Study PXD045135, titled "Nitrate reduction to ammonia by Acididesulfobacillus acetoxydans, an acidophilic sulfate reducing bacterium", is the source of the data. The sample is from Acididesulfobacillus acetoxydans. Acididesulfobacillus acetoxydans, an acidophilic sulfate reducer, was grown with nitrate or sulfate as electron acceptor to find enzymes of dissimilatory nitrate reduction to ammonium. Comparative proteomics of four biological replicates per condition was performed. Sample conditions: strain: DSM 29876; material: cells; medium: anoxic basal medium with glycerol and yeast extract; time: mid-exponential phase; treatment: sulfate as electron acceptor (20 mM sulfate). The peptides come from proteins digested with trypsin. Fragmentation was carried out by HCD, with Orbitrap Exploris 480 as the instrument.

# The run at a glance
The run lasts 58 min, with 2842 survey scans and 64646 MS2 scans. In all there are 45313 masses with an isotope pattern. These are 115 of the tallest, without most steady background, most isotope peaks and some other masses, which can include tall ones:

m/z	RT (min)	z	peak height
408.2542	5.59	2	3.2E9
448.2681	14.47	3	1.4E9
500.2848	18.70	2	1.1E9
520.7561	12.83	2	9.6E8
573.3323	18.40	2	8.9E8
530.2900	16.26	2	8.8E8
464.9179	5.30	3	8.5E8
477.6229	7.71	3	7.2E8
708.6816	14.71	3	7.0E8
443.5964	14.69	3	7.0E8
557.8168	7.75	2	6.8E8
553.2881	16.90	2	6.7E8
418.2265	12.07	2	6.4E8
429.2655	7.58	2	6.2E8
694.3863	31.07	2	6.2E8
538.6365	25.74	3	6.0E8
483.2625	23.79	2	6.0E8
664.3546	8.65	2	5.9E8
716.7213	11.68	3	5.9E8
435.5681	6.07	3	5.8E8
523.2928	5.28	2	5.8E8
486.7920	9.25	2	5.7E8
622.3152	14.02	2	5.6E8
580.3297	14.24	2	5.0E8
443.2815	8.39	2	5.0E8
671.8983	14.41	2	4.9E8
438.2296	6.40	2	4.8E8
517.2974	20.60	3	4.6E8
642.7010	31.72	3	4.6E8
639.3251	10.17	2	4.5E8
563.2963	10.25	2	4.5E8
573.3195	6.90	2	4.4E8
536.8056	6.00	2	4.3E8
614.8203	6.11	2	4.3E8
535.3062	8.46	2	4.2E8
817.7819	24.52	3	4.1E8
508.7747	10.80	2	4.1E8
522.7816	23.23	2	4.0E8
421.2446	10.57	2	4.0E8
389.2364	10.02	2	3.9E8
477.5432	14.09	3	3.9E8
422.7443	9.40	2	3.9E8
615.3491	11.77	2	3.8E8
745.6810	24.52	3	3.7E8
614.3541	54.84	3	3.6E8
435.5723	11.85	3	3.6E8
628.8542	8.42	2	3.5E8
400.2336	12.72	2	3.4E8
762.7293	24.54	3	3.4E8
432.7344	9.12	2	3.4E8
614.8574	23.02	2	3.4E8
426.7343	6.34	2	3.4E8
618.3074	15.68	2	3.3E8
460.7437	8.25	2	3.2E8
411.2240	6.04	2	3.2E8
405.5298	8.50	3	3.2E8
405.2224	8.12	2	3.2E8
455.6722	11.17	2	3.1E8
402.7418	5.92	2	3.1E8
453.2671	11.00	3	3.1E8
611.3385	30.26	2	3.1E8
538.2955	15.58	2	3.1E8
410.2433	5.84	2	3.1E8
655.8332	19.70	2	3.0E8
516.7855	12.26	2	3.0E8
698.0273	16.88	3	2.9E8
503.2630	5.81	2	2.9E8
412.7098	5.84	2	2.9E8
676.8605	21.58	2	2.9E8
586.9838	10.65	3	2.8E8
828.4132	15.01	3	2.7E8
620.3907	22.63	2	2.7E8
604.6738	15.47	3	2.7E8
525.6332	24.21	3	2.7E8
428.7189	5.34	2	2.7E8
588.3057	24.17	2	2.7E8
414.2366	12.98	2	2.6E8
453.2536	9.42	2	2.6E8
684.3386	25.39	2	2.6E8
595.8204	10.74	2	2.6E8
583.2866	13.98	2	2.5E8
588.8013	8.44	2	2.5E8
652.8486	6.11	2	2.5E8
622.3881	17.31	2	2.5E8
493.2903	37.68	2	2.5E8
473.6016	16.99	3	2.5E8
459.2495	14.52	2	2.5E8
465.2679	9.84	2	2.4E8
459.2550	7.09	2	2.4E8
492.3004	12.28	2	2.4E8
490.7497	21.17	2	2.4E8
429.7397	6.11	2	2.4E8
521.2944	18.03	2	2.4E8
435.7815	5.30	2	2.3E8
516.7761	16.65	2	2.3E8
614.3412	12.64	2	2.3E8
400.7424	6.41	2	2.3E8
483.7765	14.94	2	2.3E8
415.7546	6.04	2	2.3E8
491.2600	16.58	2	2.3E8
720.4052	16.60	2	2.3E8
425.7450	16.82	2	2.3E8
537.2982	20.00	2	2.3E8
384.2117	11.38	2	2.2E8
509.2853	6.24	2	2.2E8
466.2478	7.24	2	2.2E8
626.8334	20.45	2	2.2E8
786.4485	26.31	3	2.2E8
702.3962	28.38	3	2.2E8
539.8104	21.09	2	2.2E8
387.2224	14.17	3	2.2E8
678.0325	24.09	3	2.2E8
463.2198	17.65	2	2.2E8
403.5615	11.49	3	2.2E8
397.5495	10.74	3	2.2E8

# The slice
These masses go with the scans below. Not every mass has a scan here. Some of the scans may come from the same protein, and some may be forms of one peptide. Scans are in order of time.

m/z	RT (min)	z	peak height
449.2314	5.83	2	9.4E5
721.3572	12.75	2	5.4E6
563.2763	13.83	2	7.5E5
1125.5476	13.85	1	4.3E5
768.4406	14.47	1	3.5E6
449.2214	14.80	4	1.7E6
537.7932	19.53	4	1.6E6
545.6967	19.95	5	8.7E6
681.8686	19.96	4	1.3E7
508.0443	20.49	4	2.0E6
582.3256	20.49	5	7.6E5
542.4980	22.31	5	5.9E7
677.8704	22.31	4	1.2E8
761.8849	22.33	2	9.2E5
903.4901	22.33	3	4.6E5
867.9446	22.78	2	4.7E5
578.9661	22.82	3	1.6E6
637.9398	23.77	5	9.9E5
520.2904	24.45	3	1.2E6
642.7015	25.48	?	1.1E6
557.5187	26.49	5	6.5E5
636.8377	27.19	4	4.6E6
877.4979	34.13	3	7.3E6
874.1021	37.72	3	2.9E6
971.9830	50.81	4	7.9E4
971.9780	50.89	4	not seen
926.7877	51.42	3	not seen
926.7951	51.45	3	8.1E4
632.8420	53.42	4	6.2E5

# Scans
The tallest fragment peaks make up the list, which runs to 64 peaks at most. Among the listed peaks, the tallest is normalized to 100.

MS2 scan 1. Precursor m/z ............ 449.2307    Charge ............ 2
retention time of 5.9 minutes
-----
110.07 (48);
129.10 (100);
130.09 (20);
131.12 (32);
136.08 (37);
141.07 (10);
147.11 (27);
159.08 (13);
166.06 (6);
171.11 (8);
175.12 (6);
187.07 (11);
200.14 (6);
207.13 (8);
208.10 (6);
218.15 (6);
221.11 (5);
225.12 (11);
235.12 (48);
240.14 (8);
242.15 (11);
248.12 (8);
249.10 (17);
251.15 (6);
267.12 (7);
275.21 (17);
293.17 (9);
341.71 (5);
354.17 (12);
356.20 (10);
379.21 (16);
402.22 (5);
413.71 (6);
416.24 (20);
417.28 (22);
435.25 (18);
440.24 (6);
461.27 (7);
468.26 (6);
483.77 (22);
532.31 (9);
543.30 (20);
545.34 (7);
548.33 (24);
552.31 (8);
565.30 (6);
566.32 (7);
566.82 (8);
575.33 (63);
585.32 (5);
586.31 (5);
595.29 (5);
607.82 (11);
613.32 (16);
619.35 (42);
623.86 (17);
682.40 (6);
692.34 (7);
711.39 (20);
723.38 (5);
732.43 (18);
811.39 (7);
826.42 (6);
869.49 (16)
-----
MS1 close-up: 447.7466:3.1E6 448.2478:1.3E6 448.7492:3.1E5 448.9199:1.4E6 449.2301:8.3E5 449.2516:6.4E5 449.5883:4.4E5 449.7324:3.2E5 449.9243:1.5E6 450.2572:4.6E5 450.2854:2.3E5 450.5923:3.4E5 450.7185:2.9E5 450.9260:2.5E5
Peptide candidates:
* ADYMAKAK - 99%
Explained peaks: 147.11 is y1, 218.15 is y2, 417.28 is y4, 548.33 is y5, 711.39 is y6, 356.20 is y6^2+, 826.42 is y7, 413.71 is y7^2+, 187.07 is b2, 129.10 is y1-H2O, 130.09 is y1-NH3, 200.14 is y2-H2O, 159.08 is a2, 402.22 is internal-MAKA, 136.08 is imm Y

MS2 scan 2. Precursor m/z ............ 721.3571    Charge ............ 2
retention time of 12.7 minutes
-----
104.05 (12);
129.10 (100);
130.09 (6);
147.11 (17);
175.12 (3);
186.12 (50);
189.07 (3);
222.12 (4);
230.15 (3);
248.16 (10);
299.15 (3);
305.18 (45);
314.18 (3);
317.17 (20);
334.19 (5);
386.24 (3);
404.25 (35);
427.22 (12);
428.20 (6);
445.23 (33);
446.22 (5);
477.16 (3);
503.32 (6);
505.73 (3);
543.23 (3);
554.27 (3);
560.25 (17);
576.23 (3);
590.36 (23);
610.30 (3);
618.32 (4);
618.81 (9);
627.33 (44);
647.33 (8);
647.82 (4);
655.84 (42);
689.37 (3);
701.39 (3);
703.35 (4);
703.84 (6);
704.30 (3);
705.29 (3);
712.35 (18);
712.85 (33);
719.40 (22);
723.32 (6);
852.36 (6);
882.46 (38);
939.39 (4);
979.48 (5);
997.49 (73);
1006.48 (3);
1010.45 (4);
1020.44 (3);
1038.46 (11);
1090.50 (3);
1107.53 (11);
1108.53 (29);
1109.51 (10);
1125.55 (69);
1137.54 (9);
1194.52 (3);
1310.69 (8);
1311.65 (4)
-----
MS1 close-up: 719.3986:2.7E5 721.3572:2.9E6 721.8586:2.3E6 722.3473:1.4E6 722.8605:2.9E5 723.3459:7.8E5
Peptide candidates:
* MGKQDYESVVGTK - 99%
Explained peaks: 147.11 is y1, 248.16 is y2, 305.18 is y3, 404.25 is y4, 503.32 is y5, 590.36 is y6, 719.40 is y7, 882.46 is y8, 997.49 is y9, 1125.55 is y10, 627.33 is y11^2+, 655.84 is y12^2+, 189.07 is b2, 317.17 is b3, 445.23 is b4, 560.25 is b5, 723.32 is b6, 852.36 is b7, 939.39 is b8, 1038.46 is b9, 1137.54 is b10, 129.10 is y1-H2O, 130.09 is y1-NH3, 230.15 is y2-H2O, 386.24 is y4-H2O, 701.39 is y7-H2O, 979.48 is y9-H2O, 1107.53 is y10-H2O, 1108.53 is y10-NH3, 554.27 is y10-H2O^2+, 618.32 is y11-H2O^2+, 618.81 is y11-NH3^2+, 647.33 is y12-NH3^2+, 299.15 is b3-H2O, 427.22 is b4-H2O, 428.20 is b4-NH3, 543.23 is b5-NH3, 1020.44 is b9-H2O, 712.35 is prec-H2O^2+, 712.85 is prec-NH3^2+, 186.12 is internal-GK, 314.18 is internal-GKQ, 104.05 is imm M

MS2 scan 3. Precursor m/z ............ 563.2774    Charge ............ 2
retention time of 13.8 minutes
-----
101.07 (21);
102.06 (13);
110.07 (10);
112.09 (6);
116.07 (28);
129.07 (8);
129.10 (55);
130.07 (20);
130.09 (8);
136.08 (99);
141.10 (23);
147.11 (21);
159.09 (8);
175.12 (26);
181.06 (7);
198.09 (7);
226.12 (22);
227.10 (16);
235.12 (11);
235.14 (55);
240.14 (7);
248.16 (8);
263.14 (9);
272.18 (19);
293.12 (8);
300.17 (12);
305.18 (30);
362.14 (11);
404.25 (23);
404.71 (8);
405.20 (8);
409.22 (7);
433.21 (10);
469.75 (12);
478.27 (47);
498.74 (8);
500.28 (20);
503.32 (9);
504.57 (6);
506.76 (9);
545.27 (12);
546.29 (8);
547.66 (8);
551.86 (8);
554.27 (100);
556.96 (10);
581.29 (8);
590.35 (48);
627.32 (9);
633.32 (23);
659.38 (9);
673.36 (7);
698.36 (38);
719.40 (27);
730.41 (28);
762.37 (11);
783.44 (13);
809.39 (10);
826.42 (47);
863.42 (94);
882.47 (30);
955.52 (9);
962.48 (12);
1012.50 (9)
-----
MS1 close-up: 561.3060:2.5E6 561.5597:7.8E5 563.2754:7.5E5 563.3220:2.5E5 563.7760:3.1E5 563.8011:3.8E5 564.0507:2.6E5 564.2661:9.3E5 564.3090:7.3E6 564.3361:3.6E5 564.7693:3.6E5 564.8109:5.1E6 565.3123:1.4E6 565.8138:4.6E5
Compared with scan 2, the neutral mass is about 316.16 Da lighter. Shared peaks include that scan's y1, y2, y3, y4, y5, y6, y7 and y8.
Peptide candidates:
* QDYESVVGTK - 99%
Explained peaks: 147.11 is y1, 248.16 is y2, 305.18 is y3, 404.25 is y4, 503.32 is y5, 590.35 is y6, 719.40 is y7, 882.47 is y8, 129.10 is y1-H2O, 130.09 is y1-NH3, 101.07 is a1, 554.27 is prec-H2O^2+, 102.06 is imm E, 136.08 is imm Y

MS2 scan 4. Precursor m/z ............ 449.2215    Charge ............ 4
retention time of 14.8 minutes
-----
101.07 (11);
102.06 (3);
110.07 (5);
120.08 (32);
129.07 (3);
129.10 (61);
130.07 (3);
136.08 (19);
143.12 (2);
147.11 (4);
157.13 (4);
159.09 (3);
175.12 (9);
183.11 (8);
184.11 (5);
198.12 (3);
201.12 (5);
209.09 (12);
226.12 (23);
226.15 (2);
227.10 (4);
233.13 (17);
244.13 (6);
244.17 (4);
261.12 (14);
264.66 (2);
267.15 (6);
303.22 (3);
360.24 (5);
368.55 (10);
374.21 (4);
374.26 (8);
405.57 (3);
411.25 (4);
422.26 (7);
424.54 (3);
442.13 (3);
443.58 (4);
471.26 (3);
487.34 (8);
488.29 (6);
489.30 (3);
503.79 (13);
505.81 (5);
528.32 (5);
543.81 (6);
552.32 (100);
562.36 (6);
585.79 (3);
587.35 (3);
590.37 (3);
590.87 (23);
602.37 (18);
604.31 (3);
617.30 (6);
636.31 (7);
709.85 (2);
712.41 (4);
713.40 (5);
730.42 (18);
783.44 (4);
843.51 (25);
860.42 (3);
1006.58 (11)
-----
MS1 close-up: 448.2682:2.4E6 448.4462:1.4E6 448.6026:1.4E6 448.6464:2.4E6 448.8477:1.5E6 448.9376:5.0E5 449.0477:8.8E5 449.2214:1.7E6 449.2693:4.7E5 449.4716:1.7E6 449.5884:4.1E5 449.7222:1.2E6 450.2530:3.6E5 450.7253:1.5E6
Peptide candidates:
* EVFFTDDM(ox)KHPGVQK - 90%
Explained peaks: 147.11 is y1, 528.32 is y5, 264.66 is y5^2+, 585.79 is y10^2+, 636.31 is y11^2+, 424.54 is y11^3+, 709.85 is y12^2+, 129.10 is y1-H2O, 604.31 is y11-CH4SO^2+, 102.06 is a1, 201.12 is a2, 101.07 is imm Q, 110.07 is imm H, 120.08 is imm F

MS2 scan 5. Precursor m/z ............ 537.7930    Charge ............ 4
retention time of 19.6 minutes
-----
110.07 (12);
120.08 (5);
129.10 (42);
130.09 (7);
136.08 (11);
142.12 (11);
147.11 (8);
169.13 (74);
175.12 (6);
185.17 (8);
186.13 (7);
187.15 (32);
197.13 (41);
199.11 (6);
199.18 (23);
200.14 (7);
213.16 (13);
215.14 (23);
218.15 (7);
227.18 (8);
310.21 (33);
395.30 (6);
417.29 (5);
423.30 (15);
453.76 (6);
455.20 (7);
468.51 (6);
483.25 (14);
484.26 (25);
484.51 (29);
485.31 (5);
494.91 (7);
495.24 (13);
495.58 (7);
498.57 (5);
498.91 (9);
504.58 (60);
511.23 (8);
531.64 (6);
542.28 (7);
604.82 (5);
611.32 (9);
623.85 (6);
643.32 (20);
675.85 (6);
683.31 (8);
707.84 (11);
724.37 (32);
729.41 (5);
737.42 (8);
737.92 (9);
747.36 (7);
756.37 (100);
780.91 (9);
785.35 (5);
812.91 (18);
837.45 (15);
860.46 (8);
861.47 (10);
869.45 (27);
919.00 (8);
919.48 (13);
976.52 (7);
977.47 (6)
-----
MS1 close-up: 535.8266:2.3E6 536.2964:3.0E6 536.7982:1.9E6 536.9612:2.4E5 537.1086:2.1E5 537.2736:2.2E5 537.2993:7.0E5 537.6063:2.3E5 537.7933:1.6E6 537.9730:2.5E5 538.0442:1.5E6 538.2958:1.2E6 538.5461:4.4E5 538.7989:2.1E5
Compared with scan 1, this peptide measures about 1250.70 Da heavier. The peaks in common include that scan's y1, y2 and y4.
Peptide candidates:
* LTPVLLPESERADYM(ox)AKAK - 99%
Explained peaks: 147.11 is y1, 218.15 is y2, 417.29 is y4, 643.32 is y11^2+, 707.84 is y12^2+, 756.37 is y13^2+, 504.58 is y13^3+, 812.91 is y14^2+, 542.28 is y14^3+, 869.45 is y15^2+, 484.26 is y17^4+, 215.14 is b2, 129.10 is y1-H2O, 130.09 is y1-NH3, 200.14 is y2-H2O, 611.32 is y11-CH4SO^2+, 724.37 is y13-CH4SO^2+, 747.36 is y13-H2O^2+, 780.91 is y14-CH4SO^2+, 837.45 is y15-CH4SO^2+, 197.13 is b2-H2O, 187.15 is a2, 310.21 is internal-PVL, 423.30 is internal-PVLL, 136.08 is imm Y, 484.51 is y17^4+ 13C

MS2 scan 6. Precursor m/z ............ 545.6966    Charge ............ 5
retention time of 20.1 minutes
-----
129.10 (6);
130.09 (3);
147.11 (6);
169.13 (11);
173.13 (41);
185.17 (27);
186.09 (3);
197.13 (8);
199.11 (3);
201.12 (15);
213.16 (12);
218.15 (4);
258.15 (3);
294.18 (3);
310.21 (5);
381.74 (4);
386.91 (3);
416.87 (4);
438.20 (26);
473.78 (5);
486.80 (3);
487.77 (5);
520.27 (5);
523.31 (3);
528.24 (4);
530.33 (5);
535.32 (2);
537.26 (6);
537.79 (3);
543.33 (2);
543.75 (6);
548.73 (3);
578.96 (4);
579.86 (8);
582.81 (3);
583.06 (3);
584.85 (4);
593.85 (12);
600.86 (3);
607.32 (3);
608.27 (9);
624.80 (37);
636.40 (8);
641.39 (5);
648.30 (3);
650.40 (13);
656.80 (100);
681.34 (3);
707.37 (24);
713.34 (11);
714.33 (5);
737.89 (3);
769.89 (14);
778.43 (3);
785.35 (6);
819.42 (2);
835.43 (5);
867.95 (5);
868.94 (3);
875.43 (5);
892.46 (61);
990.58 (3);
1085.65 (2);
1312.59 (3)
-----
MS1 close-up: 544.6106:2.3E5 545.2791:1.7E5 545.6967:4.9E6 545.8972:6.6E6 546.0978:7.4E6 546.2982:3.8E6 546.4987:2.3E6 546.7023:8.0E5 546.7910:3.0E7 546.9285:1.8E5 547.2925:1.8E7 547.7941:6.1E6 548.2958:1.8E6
Peptide candidates:
* LVSPHGGKLTPVLLPESERADYM(ox)AK - 90%
Explained peaks: 147.11 is y1, 218.15 is y2, 543.75 is y9^2+, 608.27 is y10^2+, 1312.59 is y11, 656.80 is y11^2+, 438.20 is y11^3+, 713.34 is y12^2+, 769.89 is y13^2+, 819.42 is y14^2+, 867.95 is y15^2+, 578.96 is y15^3+, 213.16 is b2, 990.58 is b10, 593.85 is b12^2+, 650.40 is b13^2+, 129.10 is y1-H2O, 130.09 is y1-NH3, 201.12 is y2-NH3, 624.80 is y11-CH4SO^2+, 681.34 is y12-CH4SO^2+, 737.89 is y13-CH4SO^2+, 535.32 is b11-H2O^2+, 584.85 is b12-H2O^2+, 641.39 is b13-H2O^2+, 185.17 is a2, 169.13 is internal-PV-CO, 197.13 is internal-PV, 199.11 is internal-TP, 310.21 is internal-PVL

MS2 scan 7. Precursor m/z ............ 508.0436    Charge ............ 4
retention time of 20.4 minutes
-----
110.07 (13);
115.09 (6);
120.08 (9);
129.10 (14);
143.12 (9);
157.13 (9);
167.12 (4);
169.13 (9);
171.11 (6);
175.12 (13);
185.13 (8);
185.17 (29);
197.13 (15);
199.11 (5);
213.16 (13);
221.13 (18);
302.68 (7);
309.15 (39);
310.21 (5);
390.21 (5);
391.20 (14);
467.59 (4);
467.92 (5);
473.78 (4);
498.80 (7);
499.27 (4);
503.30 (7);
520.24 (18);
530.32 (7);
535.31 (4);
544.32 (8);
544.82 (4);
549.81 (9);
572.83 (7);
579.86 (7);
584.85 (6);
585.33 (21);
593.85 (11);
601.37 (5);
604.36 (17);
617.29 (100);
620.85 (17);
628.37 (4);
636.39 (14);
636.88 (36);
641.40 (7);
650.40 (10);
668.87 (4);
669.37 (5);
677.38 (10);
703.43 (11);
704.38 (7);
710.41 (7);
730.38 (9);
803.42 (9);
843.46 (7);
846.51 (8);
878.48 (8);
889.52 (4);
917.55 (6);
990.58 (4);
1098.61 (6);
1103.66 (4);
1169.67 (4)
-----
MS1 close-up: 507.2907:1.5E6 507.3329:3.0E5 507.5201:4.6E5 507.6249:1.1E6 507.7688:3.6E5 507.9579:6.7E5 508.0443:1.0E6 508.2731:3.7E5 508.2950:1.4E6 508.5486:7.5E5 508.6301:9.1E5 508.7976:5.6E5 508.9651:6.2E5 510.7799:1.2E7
Against scan 6, this peptide measures about 695.30 Da lighter. Shared peaks include that scan's b2, b10, b12^2+ and b13^2+. Moved by the same mass, divided by the ion's charge: that scan's y11 to 617.29 (y5 here), y11^2+ to 309.15 (y5^2+ here).
Peptide candidates:
* LVSPHGGKLTPVLLPESER - 99%
Explained peaks: 175.12 is y1, 391.20 is y3, 520.24 is y4, 617.29 is y5, 309.15 is y5^2+, 730.38 is y6, 843.46 is y7, 213.16 is b2, 889.52 is b9, 990.58 is b10, 544.32 is b11^2+, 593.85 is b12^2+, 650.40 is b13^2+, 535.31 is b11-H2O^2+, 1169.67 is b12-NH3, 584.85 is b12-H2O^2+, 641.40 is b13-H2O^2+, 185.17 is a2, 169.13 is internal-PV-CO, 171.11 is internal-TP-CO, 197.13 is internal-PV, 199.11 is internal-TP, 310.21 is internal-PVL, 110.07 is imm H

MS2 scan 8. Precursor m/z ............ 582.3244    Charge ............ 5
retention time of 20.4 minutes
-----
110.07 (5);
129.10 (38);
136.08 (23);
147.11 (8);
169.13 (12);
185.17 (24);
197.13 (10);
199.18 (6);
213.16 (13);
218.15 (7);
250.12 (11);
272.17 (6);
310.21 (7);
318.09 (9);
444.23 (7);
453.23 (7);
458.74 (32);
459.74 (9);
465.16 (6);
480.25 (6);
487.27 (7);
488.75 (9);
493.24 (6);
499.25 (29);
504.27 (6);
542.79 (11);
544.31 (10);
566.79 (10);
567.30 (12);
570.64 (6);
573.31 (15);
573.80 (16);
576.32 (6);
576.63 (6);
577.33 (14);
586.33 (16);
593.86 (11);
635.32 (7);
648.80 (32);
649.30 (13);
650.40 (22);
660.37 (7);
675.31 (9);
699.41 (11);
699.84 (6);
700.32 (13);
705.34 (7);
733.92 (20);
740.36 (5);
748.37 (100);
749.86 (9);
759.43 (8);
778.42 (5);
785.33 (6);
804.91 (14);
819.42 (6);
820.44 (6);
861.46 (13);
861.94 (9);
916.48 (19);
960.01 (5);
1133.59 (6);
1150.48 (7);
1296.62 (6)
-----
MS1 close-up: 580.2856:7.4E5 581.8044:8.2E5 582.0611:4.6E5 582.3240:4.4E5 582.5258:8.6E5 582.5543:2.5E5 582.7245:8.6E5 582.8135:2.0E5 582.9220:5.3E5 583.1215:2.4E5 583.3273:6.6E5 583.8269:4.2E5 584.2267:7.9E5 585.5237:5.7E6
Against scan 7, the neutral mass is about 878.44 Da heavier. The peaks in common include that scan's b2, b11^2+, b12^2+ and b13^2+. Shifted by that mass, divided by the ion's charge: that scan's y5^2+ to 748.37 (y13^2+ here).
Peptide candidates:
* LVSPHGGKLTPVLLPESERADYMAKAK - 90%
Explained peaks: 147.11 is y1, 218.15 is y2, 635.32 is y11^2+, 699.84 is y12^2+, 748.37 is y13^2+, 499.25 is y13^3+, 804.91 is y14^2+, 861.46 is y15^2+, 213.16 is b2, 544.31 is b11^2+, 593.86 is b12^2+, 650.40 is b13^2+, 129.10 is y1-H2O, 573.31 is b6-H2O, 759.43 is b8-NH3, 185.17 is a2, 310.21 is internal-PVL, 110.07 is imm H, 136.08 is imm Y

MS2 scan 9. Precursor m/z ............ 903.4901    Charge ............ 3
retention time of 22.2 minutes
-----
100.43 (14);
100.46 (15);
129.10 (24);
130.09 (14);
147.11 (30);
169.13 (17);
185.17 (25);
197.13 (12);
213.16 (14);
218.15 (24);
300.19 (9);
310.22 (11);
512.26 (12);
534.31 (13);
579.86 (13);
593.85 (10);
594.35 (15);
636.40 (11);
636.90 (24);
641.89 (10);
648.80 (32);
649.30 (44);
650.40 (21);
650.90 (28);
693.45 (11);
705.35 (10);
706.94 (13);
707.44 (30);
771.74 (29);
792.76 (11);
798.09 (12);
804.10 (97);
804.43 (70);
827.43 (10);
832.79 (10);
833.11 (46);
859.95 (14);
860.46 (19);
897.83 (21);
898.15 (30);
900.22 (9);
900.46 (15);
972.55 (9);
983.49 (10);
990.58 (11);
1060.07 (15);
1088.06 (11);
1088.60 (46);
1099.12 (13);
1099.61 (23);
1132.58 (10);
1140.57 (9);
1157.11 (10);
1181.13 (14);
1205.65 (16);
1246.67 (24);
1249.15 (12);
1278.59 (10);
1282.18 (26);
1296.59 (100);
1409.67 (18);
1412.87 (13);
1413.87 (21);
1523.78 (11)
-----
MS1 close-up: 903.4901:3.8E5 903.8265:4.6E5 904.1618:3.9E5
Against scan 6, the neutral mass is about 16.00 Da lighter. Recurring here: scan 6's b2, b10, b12^2+, b13^2+, y1 and y2. Moved by the same mass, divided by the ion's charge: scan 6's y11 to 1296.59, y11^2+ to 648.80, y12^2+ to 705.35, y15^2+ to 859.95.
Peptide candidates:
* LVSPHGGKLTPVLLPESERADYMAK - 90%
Explained peaks: 147.11 is y1, 218.15 is y2, 512.26 is y4, 1296.59 is y11, 648.80 is y11^2+, 1409.67 is y12, 705.35 is y12^2+, 859.95 is y15^2+, 1088.06 is y20^2+, 213.16 is b2, 300.19 is b3, 534.31 is b5, 990.58 is b10, 593.85 is b12^2+, 650.40 is b13^2+, 1412.87 is b14, 706.94 is b14^2+, 1099.12 is b21^2+, 129.10 is y1-H2O, 130.09 is y1-NH3, 1278.59 is y11-H2O, 641.89 is b13-NH3^2+, 185.17 is a2, 897.83 is prec-NH3^3+, 310.22 is internal-PVL, 594.35 is b12^2+ 13C, 649.30 is y11^2+ 13C, 650.90 is b13^2+ 13C, 860.46 is y15^2+ 13C, 1099.61 is b21^2+ 13C, 1413.87 is b14 13C

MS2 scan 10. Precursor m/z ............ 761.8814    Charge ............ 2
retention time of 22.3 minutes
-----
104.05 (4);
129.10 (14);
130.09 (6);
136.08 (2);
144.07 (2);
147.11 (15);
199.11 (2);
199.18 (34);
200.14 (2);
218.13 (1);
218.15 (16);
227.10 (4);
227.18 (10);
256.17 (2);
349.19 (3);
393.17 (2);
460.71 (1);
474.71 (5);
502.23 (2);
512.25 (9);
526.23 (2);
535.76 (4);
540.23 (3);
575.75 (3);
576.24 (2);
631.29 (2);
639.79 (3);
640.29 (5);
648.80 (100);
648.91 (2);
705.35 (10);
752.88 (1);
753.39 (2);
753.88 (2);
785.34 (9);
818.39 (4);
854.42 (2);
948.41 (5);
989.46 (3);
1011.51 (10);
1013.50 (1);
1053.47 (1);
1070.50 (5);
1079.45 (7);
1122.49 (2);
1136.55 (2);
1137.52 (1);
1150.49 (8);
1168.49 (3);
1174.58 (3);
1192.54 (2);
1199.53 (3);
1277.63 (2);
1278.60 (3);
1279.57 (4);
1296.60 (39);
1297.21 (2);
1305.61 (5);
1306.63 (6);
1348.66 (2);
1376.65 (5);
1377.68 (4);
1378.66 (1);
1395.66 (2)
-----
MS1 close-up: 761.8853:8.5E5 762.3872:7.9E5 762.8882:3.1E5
Against scan 9, the neutral mass is about 1185.70 Da lighter. The two peak together, so the shorter may have broken off the longer in the ion source. Recurring here: scan 9's y1, y2, y4, y11, y11^2+ and y12^2+.
Peptide candidates:
* LLPESERADYMAK - 90%
Explained peaks: 147.11 is y1, 218.15 is y2, 349.19 is y3, 512.25 is y4, 854.42 is y7, 1070.50 is y9, 535.76 is y9^2+, 1199.53 is y10, 1296.60 is y11, 648.80 is y11^2+, 705.35 is y12^2+, 227.18 is b2, 1011.51 is b9, 1174.58 is b10, 1305.61 is b11, 1376.65 is b12, 129.10 is y1-H2O, 130.09 is y1-NH3, 200.14 is y2-H2O, 1053.47 is y9-NH3, 1278.60 is y11-H2O, 1279.57 is y11-NH3, 639.79 is y11-H2O^2+, 640.29 is y11-NH3^2+, 199.18 is a2, 1277.63 is a11, 1348.66 is a12, 752.88 is prec-H2O^2+, 199.11 is internal-PE-CO, 227.10 is internal-PE, 502.23 is internal-ESER, 104.05 is imm M, 136.08 is imm Y

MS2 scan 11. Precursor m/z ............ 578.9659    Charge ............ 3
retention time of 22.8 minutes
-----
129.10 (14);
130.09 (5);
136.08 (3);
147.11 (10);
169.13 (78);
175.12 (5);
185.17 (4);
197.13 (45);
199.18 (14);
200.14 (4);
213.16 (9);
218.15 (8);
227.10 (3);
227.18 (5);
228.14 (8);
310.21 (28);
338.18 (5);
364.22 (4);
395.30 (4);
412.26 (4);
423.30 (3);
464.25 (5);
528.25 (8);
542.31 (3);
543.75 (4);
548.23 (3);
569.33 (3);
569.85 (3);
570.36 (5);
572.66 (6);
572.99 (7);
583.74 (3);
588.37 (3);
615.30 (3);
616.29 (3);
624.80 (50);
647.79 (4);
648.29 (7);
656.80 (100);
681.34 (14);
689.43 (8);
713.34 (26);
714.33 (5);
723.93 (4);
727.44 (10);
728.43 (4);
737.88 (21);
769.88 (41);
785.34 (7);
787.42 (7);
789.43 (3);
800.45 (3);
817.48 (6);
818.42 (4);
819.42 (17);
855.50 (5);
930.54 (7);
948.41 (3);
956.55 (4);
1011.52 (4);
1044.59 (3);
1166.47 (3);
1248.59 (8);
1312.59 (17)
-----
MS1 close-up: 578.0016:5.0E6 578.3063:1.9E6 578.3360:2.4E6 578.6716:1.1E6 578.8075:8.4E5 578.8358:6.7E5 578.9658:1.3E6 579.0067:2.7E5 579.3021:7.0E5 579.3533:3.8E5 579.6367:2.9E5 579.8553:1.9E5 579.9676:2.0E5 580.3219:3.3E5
Against scan 6, this peptide measures about 989.57 Da lighter. The peaks in common include that scan's y1, y2, y9^2+, y11, y11^2+, y12^2+, y13^2+ and y14^2+.
Peptide candidates:
* PVLLPESERADYM(ox)AK - 99%
Explained peaks: 147.11 is y1, 218.15 is y2, 528.25 is y4, 543.75 is y9^2+, 1312.59 is y11, 656.80 is y11^2+, 713.34 is y12^2+, 769.88 is y13^2+, 819.42 is y14^2+, 197.13 is b2, 310.21 is b3, 423.30 is b4, 129.10 is y1-H2O, 130.09 is y1-NH3, 200.14 is y2-H2O, 464.25 is y4-CH4SO, 1248.59 is y11-CH4SO, 624.80 is y11-CH4SO^2+, 647.79 is y11-H2O^2+, 648.29 is y11-NH3^2+, 681.34 is y12-CH4SO^2+, 737.88 is y13-CH4SO^2+, 787.42 is y14-CH4SO^2+, 169.13 is a2, 395.30 is a4, 185.17 is internal-VL-CO, 199.18 is internal-LL-CO, 213.16 is internal-VL, 227.10 is internal-PE, 227.18 is internal-LL, 136.08 is imm Y

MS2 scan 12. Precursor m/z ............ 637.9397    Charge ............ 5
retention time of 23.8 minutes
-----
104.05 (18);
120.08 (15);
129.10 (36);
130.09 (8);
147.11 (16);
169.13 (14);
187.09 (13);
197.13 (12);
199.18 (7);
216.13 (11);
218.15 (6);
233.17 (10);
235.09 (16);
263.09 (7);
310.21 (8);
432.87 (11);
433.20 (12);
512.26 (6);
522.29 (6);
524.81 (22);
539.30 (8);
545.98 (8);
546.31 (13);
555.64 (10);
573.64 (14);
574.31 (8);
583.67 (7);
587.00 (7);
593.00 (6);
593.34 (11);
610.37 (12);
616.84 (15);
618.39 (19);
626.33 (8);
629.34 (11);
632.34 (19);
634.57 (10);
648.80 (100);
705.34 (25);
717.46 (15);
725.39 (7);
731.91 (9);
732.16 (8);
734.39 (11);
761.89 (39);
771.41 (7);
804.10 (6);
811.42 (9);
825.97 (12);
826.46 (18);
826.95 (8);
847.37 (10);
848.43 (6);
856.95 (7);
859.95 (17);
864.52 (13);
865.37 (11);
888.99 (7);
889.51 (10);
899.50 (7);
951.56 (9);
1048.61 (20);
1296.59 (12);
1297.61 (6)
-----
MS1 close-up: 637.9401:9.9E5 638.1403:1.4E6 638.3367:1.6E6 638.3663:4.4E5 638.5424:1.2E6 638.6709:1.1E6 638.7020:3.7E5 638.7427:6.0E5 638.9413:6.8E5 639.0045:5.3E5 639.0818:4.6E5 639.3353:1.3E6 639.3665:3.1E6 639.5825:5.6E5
Relative to scan 9, this peptide measures about 477.21 Da heavier. Shared peaks include scan 9's y1, y2, y4, y11, y11^2+, y12^2+ and y15^2+. Moved by the same mass, divided by the ion's charge: scan 9's b13^2+ to 888.99 (b17^2+ here).
Peptide candidates:
* MMSKLVSPHGGKLTPVLLPESERADYMAK - 90%
Explained peaks: 147.11 is y1, 218.15 is y2, 512.26 is y4, 1296.59 is y11, 648.80 is y11^2+, 432.87 is y11^3+, 705.34 is y12^2+, 761.89 is y13^2+, 811.42 is y14^2+, 859.95 is y15^2+, 573.64 is y15^3+, 771.41 is y21^3+, 263.09 is b2, 734.39 is b14^2+, 522.29 is b15^3+, 888.99 is b17^2+, 593.00 is b17^3+, 129.10 is y1-H2O, 130.09 is y1-NH3, 725.39 is b14-H2O^2+, 235.09 is a2, 169.13 is internal-PV-CO, 197.13 is internal-PV, 216.13 is internal-SK, 310.21 is internal-PVL, 104.05 is imm M, 433.20 is y11^3+ 13C, 593.34 is b17^3+ 13C

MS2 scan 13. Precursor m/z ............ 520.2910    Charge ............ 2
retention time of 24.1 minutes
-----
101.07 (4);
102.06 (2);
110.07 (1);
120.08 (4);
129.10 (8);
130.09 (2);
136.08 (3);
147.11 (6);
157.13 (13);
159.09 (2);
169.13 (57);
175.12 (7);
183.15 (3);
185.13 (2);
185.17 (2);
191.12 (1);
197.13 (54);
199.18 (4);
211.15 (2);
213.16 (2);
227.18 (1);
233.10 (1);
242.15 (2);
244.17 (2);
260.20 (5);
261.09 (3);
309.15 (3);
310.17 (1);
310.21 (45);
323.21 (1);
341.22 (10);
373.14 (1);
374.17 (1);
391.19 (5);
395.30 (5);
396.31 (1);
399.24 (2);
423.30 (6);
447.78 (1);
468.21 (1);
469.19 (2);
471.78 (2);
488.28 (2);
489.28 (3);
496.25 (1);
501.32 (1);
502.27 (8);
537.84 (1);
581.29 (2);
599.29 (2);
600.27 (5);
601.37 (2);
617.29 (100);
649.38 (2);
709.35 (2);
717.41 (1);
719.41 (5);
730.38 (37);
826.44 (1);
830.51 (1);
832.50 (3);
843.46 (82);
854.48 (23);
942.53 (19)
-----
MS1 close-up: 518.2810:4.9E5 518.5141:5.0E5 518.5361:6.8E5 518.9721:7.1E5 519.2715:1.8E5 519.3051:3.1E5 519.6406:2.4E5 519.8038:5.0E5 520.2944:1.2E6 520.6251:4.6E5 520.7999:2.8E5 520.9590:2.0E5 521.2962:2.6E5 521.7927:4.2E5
Compared with scan 7, the neutral mass is about 989.58 Da lighter. The peaks in common include that scan's y1, y3, y5, y5^2+, y6 and y7.
Peptide candidates:
* PVLLPESER - 90%
Explained peaks: 175.12 is y1, 391.19 is y3, 617.29 is y5, 309.15 is y5^2+, 730.38 is y6, 843.46 is y7, 942.53 is y8, 197.13 is b2, 310.21 is b3, 423.30 is b4, 374.17 is y3-NH3, 600.27 is y5-NH3, 826.44 is y7-NH3, 169.13 is a2, 395.30 is a4, 183.15 is internal-LP-CO, 185.17 is internal-VL-CO, 199.18 is internal-LL-CO, 211.15 is internal-LP, 213.16 is internal-VL, 227.18 is internal-LL, 102.06 is imm E

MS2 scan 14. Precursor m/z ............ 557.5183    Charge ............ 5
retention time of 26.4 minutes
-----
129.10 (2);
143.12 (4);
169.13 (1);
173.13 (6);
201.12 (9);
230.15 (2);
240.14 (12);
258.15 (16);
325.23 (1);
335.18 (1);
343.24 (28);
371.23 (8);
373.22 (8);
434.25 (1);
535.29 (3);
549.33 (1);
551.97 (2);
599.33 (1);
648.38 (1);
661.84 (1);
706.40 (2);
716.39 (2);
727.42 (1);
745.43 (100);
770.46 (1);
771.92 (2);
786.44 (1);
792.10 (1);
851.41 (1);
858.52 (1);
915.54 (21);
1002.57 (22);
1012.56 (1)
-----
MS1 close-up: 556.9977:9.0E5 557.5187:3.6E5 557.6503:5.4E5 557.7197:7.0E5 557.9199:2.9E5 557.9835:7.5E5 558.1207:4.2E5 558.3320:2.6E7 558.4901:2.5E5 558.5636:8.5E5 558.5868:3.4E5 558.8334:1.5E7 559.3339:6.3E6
Peptide candidates:
* LTPVLLPESERADYMAKAKTLPAIR - 60%
Explained peaks: 716.39 is y19^3+
Probably mixed in: ISGIPITVGMK (2+), giving 201.12 is b2, 258.15 is b3, 335.18 is y3, 371.23 is b4, 434.25 is y4, 535.29 is y5, 648.38 is y6, 745.43 is y7, 858.52 is y8, 915.54 is y9, 1002.57 is y10

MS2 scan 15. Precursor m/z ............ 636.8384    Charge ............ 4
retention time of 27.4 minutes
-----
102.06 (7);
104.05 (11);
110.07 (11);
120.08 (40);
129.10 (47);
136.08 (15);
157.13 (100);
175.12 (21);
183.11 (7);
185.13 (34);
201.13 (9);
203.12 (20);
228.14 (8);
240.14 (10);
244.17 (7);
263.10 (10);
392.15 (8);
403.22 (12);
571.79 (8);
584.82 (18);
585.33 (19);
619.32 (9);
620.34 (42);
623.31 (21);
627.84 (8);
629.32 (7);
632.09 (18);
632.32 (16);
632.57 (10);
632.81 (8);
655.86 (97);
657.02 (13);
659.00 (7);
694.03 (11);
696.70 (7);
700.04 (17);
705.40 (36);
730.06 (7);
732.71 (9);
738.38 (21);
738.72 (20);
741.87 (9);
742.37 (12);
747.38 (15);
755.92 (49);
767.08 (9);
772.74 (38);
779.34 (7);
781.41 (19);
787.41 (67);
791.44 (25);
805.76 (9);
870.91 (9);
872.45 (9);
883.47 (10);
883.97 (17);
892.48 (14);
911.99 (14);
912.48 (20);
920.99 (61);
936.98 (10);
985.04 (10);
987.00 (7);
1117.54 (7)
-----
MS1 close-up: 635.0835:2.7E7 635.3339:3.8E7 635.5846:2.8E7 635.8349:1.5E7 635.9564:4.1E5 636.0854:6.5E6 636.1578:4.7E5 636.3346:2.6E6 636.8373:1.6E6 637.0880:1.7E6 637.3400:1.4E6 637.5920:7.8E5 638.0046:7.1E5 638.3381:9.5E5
Peptide candidates:
* ALFDEKGW(ox)ATVAAFQTRNPLHR - 90%
Explained peaks: 175.12 is y1, 584.82 is y9^2+, 620.34 is y10^2+, 655.86 is y11^2+, 705.40 is y12^2+, 755.92 is y13^2+, 791.44 is y14^2+, 892.48 is y15^2+, 920.99 is y16^2+, 657.02 is y17^3+, 700.04 is y18^3+, 738.38 is y19^3+, 787.41 is y20^3+, 185.13 is b2, 883.47 is y15-H2O^2+, 883.97 is y15-NH3^2+, 911.99 is y16-H2O^2+, 1117.54 is b10-H2O, 157.13 is a2, 183.11 is internal-TV-H2O, 201.13 is internal-TV, 263.10 is internal-FD, 392.15 is internal-FDE, 102.06 is imm E, 110.07 is imm H, 120.08 is imm F, 585.33 is y9^2+ 13C, 912.48 is y16-H2O^2+ 13C

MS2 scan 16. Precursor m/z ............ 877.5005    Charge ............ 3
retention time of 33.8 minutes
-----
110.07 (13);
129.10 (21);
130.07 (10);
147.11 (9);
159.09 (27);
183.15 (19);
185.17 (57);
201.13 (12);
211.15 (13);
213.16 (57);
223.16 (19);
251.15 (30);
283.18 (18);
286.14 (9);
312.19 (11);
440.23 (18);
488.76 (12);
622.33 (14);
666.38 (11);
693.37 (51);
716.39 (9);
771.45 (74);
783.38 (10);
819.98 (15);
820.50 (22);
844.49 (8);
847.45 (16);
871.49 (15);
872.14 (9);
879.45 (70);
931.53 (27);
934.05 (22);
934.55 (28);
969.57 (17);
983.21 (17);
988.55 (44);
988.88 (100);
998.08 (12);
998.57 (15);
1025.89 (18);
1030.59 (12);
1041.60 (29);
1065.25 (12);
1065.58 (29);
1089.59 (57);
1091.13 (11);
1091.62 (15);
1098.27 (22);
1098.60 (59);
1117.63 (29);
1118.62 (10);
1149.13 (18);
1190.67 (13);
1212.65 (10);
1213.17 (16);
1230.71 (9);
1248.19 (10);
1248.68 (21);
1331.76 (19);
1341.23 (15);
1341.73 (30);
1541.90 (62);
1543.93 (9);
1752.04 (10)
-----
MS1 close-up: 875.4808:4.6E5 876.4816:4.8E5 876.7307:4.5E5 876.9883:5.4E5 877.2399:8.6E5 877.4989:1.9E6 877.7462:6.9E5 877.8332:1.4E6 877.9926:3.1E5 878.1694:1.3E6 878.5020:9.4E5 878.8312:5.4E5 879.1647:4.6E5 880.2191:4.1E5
Peptide candidates:
* HLSNGLAWPIPITLSVSKEQAAGLK - 99%
Explained peaks: 147.11 is y1, 716.39 is y7, 844.49 is y8, 931.53 is y9, 1030.59 is y10, 1117.63 is y11, 1230.71 is y12, 1331.76 is y13, 666.38 is y13^2+, 1541.90 is y15, 771.45 is y15^2+, 1752.04 is y17, 969.57 is y18^2+, 1190.67 is y23^2+, 251.15 is b2, 622.33 is b6, 693.37 is b7, 879.45 is b8, 440.23 is b8^2+, 488.76 is b9^2+, 1089.59 is b10, 129.10 is y1-H2O, 1149.13 is b22-NH3^2+, 223.16 is a2, 871.49 is prec-H2O^3+, 183.15 is internal-PI-CO, 201.13 is internal-LS, 211.15 is internal-PI, 312.19 is internal-PIT, 110.07 is imm H, 159.09 is imm W

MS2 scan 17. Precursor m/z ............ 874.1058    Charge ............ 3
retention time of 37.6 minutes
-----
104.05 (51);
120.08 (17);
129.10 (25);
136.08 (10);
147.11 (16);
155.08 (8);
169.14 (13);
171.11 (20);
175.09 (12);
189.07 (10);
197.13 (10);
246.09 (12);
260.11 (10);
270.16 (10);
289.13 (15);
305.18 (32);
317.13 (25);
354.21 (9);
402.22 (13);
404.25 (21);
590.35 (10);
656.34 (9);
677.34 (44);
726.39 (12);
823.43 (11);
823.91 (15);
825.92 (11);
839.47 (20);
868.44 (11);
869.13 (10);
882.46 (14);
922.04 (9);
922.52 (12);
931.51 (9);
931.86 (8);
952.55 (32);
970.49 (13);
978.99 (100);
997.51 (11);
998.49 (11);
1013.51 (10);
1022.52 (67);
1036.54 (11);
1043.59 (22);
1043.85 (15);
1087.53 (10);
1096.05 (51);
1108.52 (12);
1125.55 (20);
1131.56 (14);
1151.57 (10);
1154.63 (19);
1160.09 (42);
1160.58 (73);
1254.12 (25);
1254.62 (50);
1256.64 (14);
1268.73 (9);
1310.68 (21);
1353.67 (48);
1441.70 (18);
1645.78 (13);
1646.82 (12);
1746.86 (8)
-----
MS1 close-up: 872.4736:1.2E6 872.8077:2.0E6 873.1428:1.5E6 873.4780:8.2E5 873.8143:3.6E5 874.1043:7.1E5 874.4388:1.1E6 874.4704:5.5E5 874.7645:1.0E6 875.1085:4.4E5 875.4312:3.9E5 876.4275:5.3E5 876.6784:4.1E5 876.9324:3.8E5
Compared with scan 2, the neutral mass is about 1178.60 Da heavier. Shared peaks include that scan's y1, y3, y4, y6, y8 and y10.
Peptide candidates:
* IGMGAFSPLTGFMGKQDYESVVGTK - 99%
Explained peaks: 147.11 is y1, 305.18 is y3, 404.25 is y4, 590.35 is y6, 882.46 is y8, 1125.55 is y10, 1310.68 is y12, 1441.70 is y13, 1645.78 is y15, 1746.86 is y16, 978.99 is y18^2+, 1022.52 is y19^2+, 1096.05 is y20^2+, 1131.56 is y21^2+, 1160.09 is y22^2+, 1254.12 is y24^2+, 171.11 is b2, 129.10 is y1-H2O, 1108.52 is y10-NH3, 970.49 is y18-NH3^2+, 1013.51 is y19-H2O^2+, 1087.53 is y20-NH3^2+, 1151.57 is y22-NH3^2+, 868.44 is prec-NH3^3+, 189.07 is internal-GM, 246.09 is internal-GMG, 260.11 is internal-MGA, 317.13 is internal-GMGA, 104.05 is imm M, 120.08 is imm F, 136.08 is imm Y, 1160.58 is y22^2+ 13C, 1254.62 is y24^2+ 13C

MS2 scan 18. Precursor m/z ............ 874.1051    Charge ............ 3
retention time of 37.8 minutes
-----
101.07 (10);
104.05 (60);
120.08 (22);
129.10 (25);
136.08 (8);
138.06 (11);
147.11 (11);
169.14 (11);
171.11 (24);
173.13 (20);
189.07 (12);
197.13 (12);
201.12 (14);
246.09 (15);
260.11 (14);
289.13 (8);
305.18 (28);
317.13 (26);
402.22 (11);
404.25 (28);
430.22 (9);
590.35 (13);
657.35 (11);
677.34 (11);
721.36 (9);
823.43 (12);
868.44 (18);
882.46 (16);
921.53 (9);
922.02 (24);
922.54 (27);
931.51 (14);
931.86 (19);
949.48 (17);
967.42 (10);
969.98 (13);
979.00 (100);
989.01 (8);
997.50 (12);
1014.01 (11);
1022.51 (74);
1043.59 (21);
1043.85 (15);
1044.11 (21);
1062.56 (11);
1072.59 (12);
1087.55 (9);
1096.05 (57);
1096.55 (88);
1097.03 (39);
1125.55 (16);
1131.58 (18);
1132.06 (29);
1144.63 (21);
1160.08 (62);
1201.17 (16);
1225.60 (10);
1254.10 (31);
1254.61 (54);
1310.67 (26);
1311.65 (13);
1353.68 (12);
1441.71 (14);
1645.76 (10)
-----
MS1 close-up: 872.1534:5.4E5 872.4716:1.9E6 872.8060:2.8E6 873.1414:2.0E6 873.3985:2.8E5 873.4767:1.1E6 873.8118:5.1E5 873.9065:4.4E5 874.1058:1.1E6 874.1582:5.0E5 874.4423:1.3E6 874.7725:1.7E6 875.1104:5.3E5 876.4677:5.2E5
Same precursor as scan 17 and at about the same time. The peaks in common include that scan's y12, y13, y18^2+, y19^2+, y20^2+, y21^2+, y22^2+ and y24^2+.
Peptide candidates:
* IGMGAFSPLTGFMGKQDYESVVGTK - 99%
Explained peaks: 147.11 is y1, 305.18 is y3, 404.25 is y4, 590.35 is y6, 882.46 is y8, 997.50 is y9, 1125.55 is y10, 1310.67 is y12, 1441.71 is y13, 721.36 is y13^2+, 979.00 is y18^2+, 1022.51 is y19^2+, 1096.05 is y20^2+, 1131.58 is y21^2+, 1160.08 is y22^2+, 1225.60 is y23^2+, 1254.10 is y24^2+, 171.11 is b2, 430.22 is b5, 129.10 is y1-H2O, 969.98 is y18-H2O^2+, 1014.01 is y19-NH3^2+, 1087.55 is y20-NH3^2+, 402.22 is a5, 868.44 is prec-NH3^3+, 189.07 is internal-GM, 246.09 is internal-GMG, 260.11 is internal-MGA, 317.13 is internal-GMGA, 101.07 is imm Q, 104.05 is imm M, 120.08 is imm F, 136.08 is imm Y, 1096.55 is y20^2+ 13C

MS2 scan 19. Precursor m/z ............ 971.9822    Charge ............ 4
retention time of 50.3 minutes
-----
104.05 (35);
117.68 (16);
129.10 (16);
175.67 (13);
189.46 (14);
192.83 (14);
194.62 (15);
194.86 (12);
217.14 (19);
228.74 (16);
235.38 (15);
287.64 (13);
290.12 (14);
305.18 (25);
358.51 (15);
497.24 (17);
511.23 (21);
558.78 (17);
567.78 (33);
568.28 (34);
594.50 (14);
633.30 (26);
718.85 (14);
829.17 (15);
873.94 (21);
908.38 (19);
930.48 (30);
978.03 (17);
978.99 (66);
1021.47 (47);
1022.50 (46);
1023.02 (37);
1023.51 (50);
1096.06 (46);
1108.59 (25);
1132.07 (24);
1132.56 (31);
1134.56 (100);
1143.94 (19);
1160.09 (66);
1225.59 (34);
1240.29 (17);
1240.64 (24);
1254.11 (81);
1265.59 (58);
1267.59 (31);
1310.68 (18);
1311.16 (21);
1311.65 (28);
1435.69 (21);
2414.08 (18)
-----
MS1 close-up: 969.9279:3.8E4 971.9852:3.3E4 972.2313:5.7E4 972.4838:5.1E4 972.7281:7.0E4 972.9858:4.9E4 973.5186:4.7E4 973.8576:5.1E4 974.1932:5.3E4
Compared with scan 17, this peptide measures about 1264.60 Da heavier. Recurring here: that scan's y3, y12, y18^2+, y19^2+, y20^2+, y22^2+ and y24^2+. Shifted by that mass: that scan's b2 to 1435.69 (b13 here).
Peptide candidates:
* MTSRETSDLLMIGMGAFSPLTGFMGKQDYESVVGTK - 90%
Explained peaks: 305.18 is y3, 1310.68 is y12, 873.94 is y16^2+, 930.48 is y17^2+, 978.99 is y18^2+, 1022.50 is y19^2+, 1096.06 is y20^2+, 1160.09 is y22^2+, 1225.59 is y23^2+, 1254.11 is y24^2+, 908.38 is b8, 1021.47 is b9, 511.23 is b9^2+, 1134.56 is b10, 567.78 is b10^2+, 1265.59 is b11, 633.30 is b11^2+, 1435.69 is b13, 129.10 is y1-H2O, 558.78 is b10-H2O^2+, 104.05 is imm M, 568.28 is b10^2+ 13C

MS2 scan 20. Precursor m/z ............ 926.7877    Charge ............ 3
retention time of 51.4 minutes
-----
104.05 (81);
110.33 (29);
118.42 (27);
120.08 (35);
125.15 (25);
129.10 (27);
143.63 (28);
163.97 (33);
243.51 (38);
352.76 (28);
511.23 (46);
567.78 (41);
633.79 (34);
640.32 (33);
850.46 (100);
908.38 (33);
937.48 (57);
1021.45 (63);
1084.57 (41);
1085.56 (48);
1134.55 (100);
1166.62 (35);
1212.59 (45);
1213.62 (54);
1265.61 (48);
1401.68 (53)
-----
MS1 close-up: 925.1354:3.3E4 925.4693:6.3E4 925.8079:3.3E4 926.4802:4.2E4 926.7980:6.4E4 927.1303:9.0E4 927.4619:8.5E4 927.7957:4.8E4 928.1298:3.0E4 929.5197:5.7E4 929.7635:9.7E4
Against scan 19, this peptide measures about 1106.56 Da lighter. The peaks in common include that scan's b8, b9, b9^2+, b10 and b10^2+.
Peptide candidates:
* MTSRETSDLLMIGMGAFSPLTGFMGK - 90%
Explained peaks: 640.32 is y6, 850.46 is y8, 937.48 is y9, 1212.59 is y12, 908.38 is b8, 1021.45 is b9, 511.23 is b9^2+, 1134.55 is b10, 567.78 is b10^2+, 129.10 is y1-H2O, 104.05 is imm M, 120.08 is imm F

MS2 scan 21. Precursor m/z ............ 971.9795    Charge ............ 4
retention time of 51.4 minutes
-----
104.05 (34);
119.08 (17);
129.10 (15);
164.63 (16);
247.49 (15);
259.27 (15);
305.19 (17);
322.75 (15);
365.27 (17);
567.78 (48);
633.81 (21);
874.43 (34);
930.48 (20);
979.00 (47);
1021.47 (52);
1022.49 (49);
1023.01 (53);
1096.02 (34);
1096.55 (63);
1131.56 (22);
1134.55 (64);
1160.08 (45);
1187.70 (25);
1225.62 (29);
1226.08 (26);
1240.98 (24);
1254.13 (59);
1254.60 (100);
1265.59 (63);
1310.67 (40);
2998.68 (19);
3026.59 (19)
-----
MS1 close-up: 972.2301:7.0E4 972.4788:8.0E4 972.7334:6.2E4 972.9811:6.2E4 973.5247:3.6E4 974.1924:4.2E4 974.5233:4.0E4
The same precursor as scan 19. The peaks in common include that scan's b11, y3, y12, y17^2+, y18^2+, y19^2+, y22^2+ and y24^2+.
Peptide candidates:
* MTSRETSDLLMIGMGAFSPLTGFMGKQDYESVVGTK - 90%
Explained peaks: 305.19 is y3, 1310.67 is y12, 930.48 is y17^2+, 979.00 is y18^2+, 1022.49 is y19^2+, 1096.02 is y20^2+, 1131.56 is y21^2+, 1160.08 is y22^2+, 1225.62 is y23^2+, 1254.13 is y24^2+, 1021.47 is b9, 1134.55 is b10, 567.78 is b10^2+, 1265.59 is b11, 129.10 is y1-H2O, 104.05 is imm M

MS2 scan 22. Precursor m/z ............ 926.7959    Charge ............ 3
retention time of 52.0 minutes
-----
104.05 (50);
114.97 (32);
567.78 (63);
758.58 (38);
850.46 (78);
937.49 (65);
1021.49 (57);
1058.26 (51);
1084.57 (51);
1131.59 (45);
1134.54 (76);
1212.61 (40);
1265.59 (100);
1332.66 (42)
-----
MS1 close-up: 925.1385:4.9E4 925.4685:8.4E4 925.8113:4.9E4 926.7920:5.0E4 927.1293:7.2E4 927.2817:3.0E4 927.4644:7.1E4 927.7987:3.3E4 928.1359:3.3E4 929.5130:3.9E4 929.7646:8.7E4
Same precursor as scan 20. The peaks in common include scan 20's b10, b10^2+, y8, y9 and y12.
Peptide candidates:
* MTSRETSDLLMIGMGAFSPLTGFMGK - 60%
Explained peaks: 850.46 is y8, 937.49 is y9, 1084.57 is y10, 1212.61 is y12, 1134.54 is b10, 567.78 is b10^2+, 1265.59 is b11, 104.05 is imm M

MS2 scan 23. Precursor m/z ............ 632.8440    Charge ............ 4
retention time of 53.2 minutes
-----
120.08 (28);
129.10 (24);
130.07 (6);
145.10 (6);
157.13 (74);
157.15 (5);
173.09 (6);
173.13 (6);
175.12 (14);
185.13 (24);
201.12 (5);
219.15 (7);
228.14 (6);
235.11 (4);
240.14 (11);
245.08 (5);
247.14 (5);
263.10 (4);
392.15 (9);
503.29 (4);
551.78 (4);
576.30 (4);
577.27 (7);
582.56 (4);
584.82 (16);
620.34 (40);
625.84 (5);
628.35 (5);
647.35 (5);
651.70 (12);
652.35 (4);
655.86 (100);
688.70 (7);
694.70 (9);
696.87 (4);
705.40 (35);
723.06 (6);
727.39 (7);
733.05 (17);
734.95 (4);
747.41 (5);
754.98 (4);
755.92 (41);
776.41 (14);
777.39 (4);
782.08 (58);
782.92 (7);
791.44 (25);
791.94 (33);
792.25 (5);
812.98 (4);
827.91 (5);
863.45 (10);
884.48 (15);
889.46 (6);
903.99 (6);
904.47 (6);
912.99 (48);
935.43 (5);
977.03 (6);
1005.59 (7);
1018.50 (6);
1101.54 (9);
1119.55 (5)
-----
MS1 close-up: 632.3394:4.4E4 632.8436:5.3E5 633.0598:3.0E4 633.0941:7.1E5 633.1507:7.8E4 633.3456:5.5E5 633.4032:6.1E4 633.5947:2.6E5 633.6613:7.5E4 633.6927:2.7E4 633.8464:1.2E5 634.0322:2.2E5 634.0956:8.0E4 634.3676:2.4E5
Against scan 15, the neutral mass is about 15.98 Da lighter. The peaks in common include that scan's b2, y1, y9^2+, y10^2+, y11^2+, y12^2+, y13^2+ and y14^2+. Moved by the same mass, divided by the ion's charge: scan 15's y15^2+ to 884.48, y16^2+ to 912.99, y17^3+ to 651.70, y18^3+ to 694.70, y19^3+ to 733.05.
Peptide candidates:
* ALFDEKGWATVAAFQTRNPLHR - 90%
Explained peaks: 175.12 is y1, 584.82 is y9^2+, 620.34 is y10^2+, 655.86 is y11^2+, 705.40 is y12^2+, 755.92 is y13^2+, 791.44 is y14^2+, 884.48 is y15^2+, 912.99 is y16^2+, 977.03 is y17^2+, 651.70 is y17^3+, 694.70 is y18^3+, 733.05 is y19^3+, 782.08 is y20^3+, 185.13 is b2, 1018.50 is b9, 1119.55 is b10, 576.30 is y9-NH3^2+, 647.35 is y11-NH3^2+, 747.41 is y13-NH3^2+, 782.92 is y14-NH3^2+, 903.99 is y16-H2O^2+, 904.47 is y16-NH3^2+, 1101.54 is b10-H2O, 157.13 is a2, 145.10 is internal-AT-CO, 173.09 is internal-AT, 173.13 is internal-TV-CO, 201.12 is internal-TV, 235.11 is internal-FD-CO, 245.08 is internal-DE, 263.10 is internal-FD, 392.15 is internal-FDE, 120.08 is imm F, 791.94 is y14^2+ 13C

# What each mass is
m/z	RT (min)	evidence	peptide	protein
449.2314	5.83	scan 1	ADYMAKAK	sat
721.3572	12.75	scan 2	MGKQDYESVVGTK	sat
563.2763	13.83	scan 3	QDYESVVGTK	sat
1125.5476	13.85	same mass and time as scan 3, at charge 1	QDYESVVGTK	sat
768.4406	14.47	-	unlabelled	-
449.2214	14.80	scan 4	EVFFTDDM(ox)KHPGVQK	sat
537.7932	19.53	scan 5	LTPVLLPESERADYM(ox)AKAK	sat
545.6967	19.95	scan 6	LVSPHGGKLTPVLLPESERADYM(ox)AK	sat
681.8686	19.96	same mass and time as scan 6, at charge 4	LVSPHGGKLTPVLLPESERADYM(ox)AK	sat
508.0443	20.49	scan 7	LVSPHGGKLTPVLLPESER	sat
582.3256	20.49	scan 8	LVSPHGGKLTPVLLPESERADYMAKAK	sat
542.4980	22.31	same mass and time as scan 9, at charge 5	LVSPHGGKLTPVLLPESERADYMAK	sat
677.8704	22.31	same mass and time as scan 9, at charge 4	LVSPHGGKLTPVLLPESERADYMAK	sat
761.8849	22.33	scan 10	LLPESERADYMAK	sat
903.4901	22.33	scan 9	LVSPHGGKLTPVLLPESERADYMAK	sat
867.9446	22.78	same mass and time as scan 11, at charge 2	PVLLPESERADYM(ox)AK	sat
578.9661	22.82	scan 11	PVLLPESERADYM(ox)AK	sat
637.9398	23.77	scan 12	MMSKLVSPHGGKLTPVLLPESERADYMAK	sat
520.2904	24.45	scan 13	PVLLPESER	sat
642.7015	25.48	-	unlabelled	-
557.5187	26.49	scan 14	LTPVLLPESERADYMAKAKTLPAIR (uncertain)	sat, if the peptide is right
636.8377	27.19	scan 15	ALFDEKGW(ox)ATVAAFQTRNPLHR	sat
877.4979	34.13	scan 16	HLSNGLAWPIPITLSVSKEQAAGLK	sat
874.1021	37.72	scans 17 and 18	IGMGAFSPLTGFMGKQDYESVVGTK	sat
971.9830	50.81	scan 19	MTSRETSDLLMIGMGAFSPLTGFMGKQDYESVVGTK	sat
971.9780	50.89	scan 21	MTSRETSDLLMIGMGAFSPLTGFMGKQDYESVVGTK	sat
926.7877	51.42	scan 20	MTSRETSDLLMIGMGAFSPLTGFMGK	sat
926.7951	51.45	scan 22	MTSRETSDLLMIGMGAFSPLTGFMGK (uncertain)	sat, if the peptide is right
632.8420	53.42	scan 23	ALFDEKGWATVAAFQTRNPLHR	sat

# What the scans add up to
- Scans 1, 2, 3, 4, 5, 6, 7, 8, 9, 10, 11, 12, 13, 15, 16, 17, 18, 19, 20, 21 and 23: 17 peptides of Sulfate adenylyltransferase (sat, A0A8S0WL52). These scans cover residues 1-31, 38-98, 133-147 and 184-205 of its 390 residues. Scans 14 and 22 may belong here too.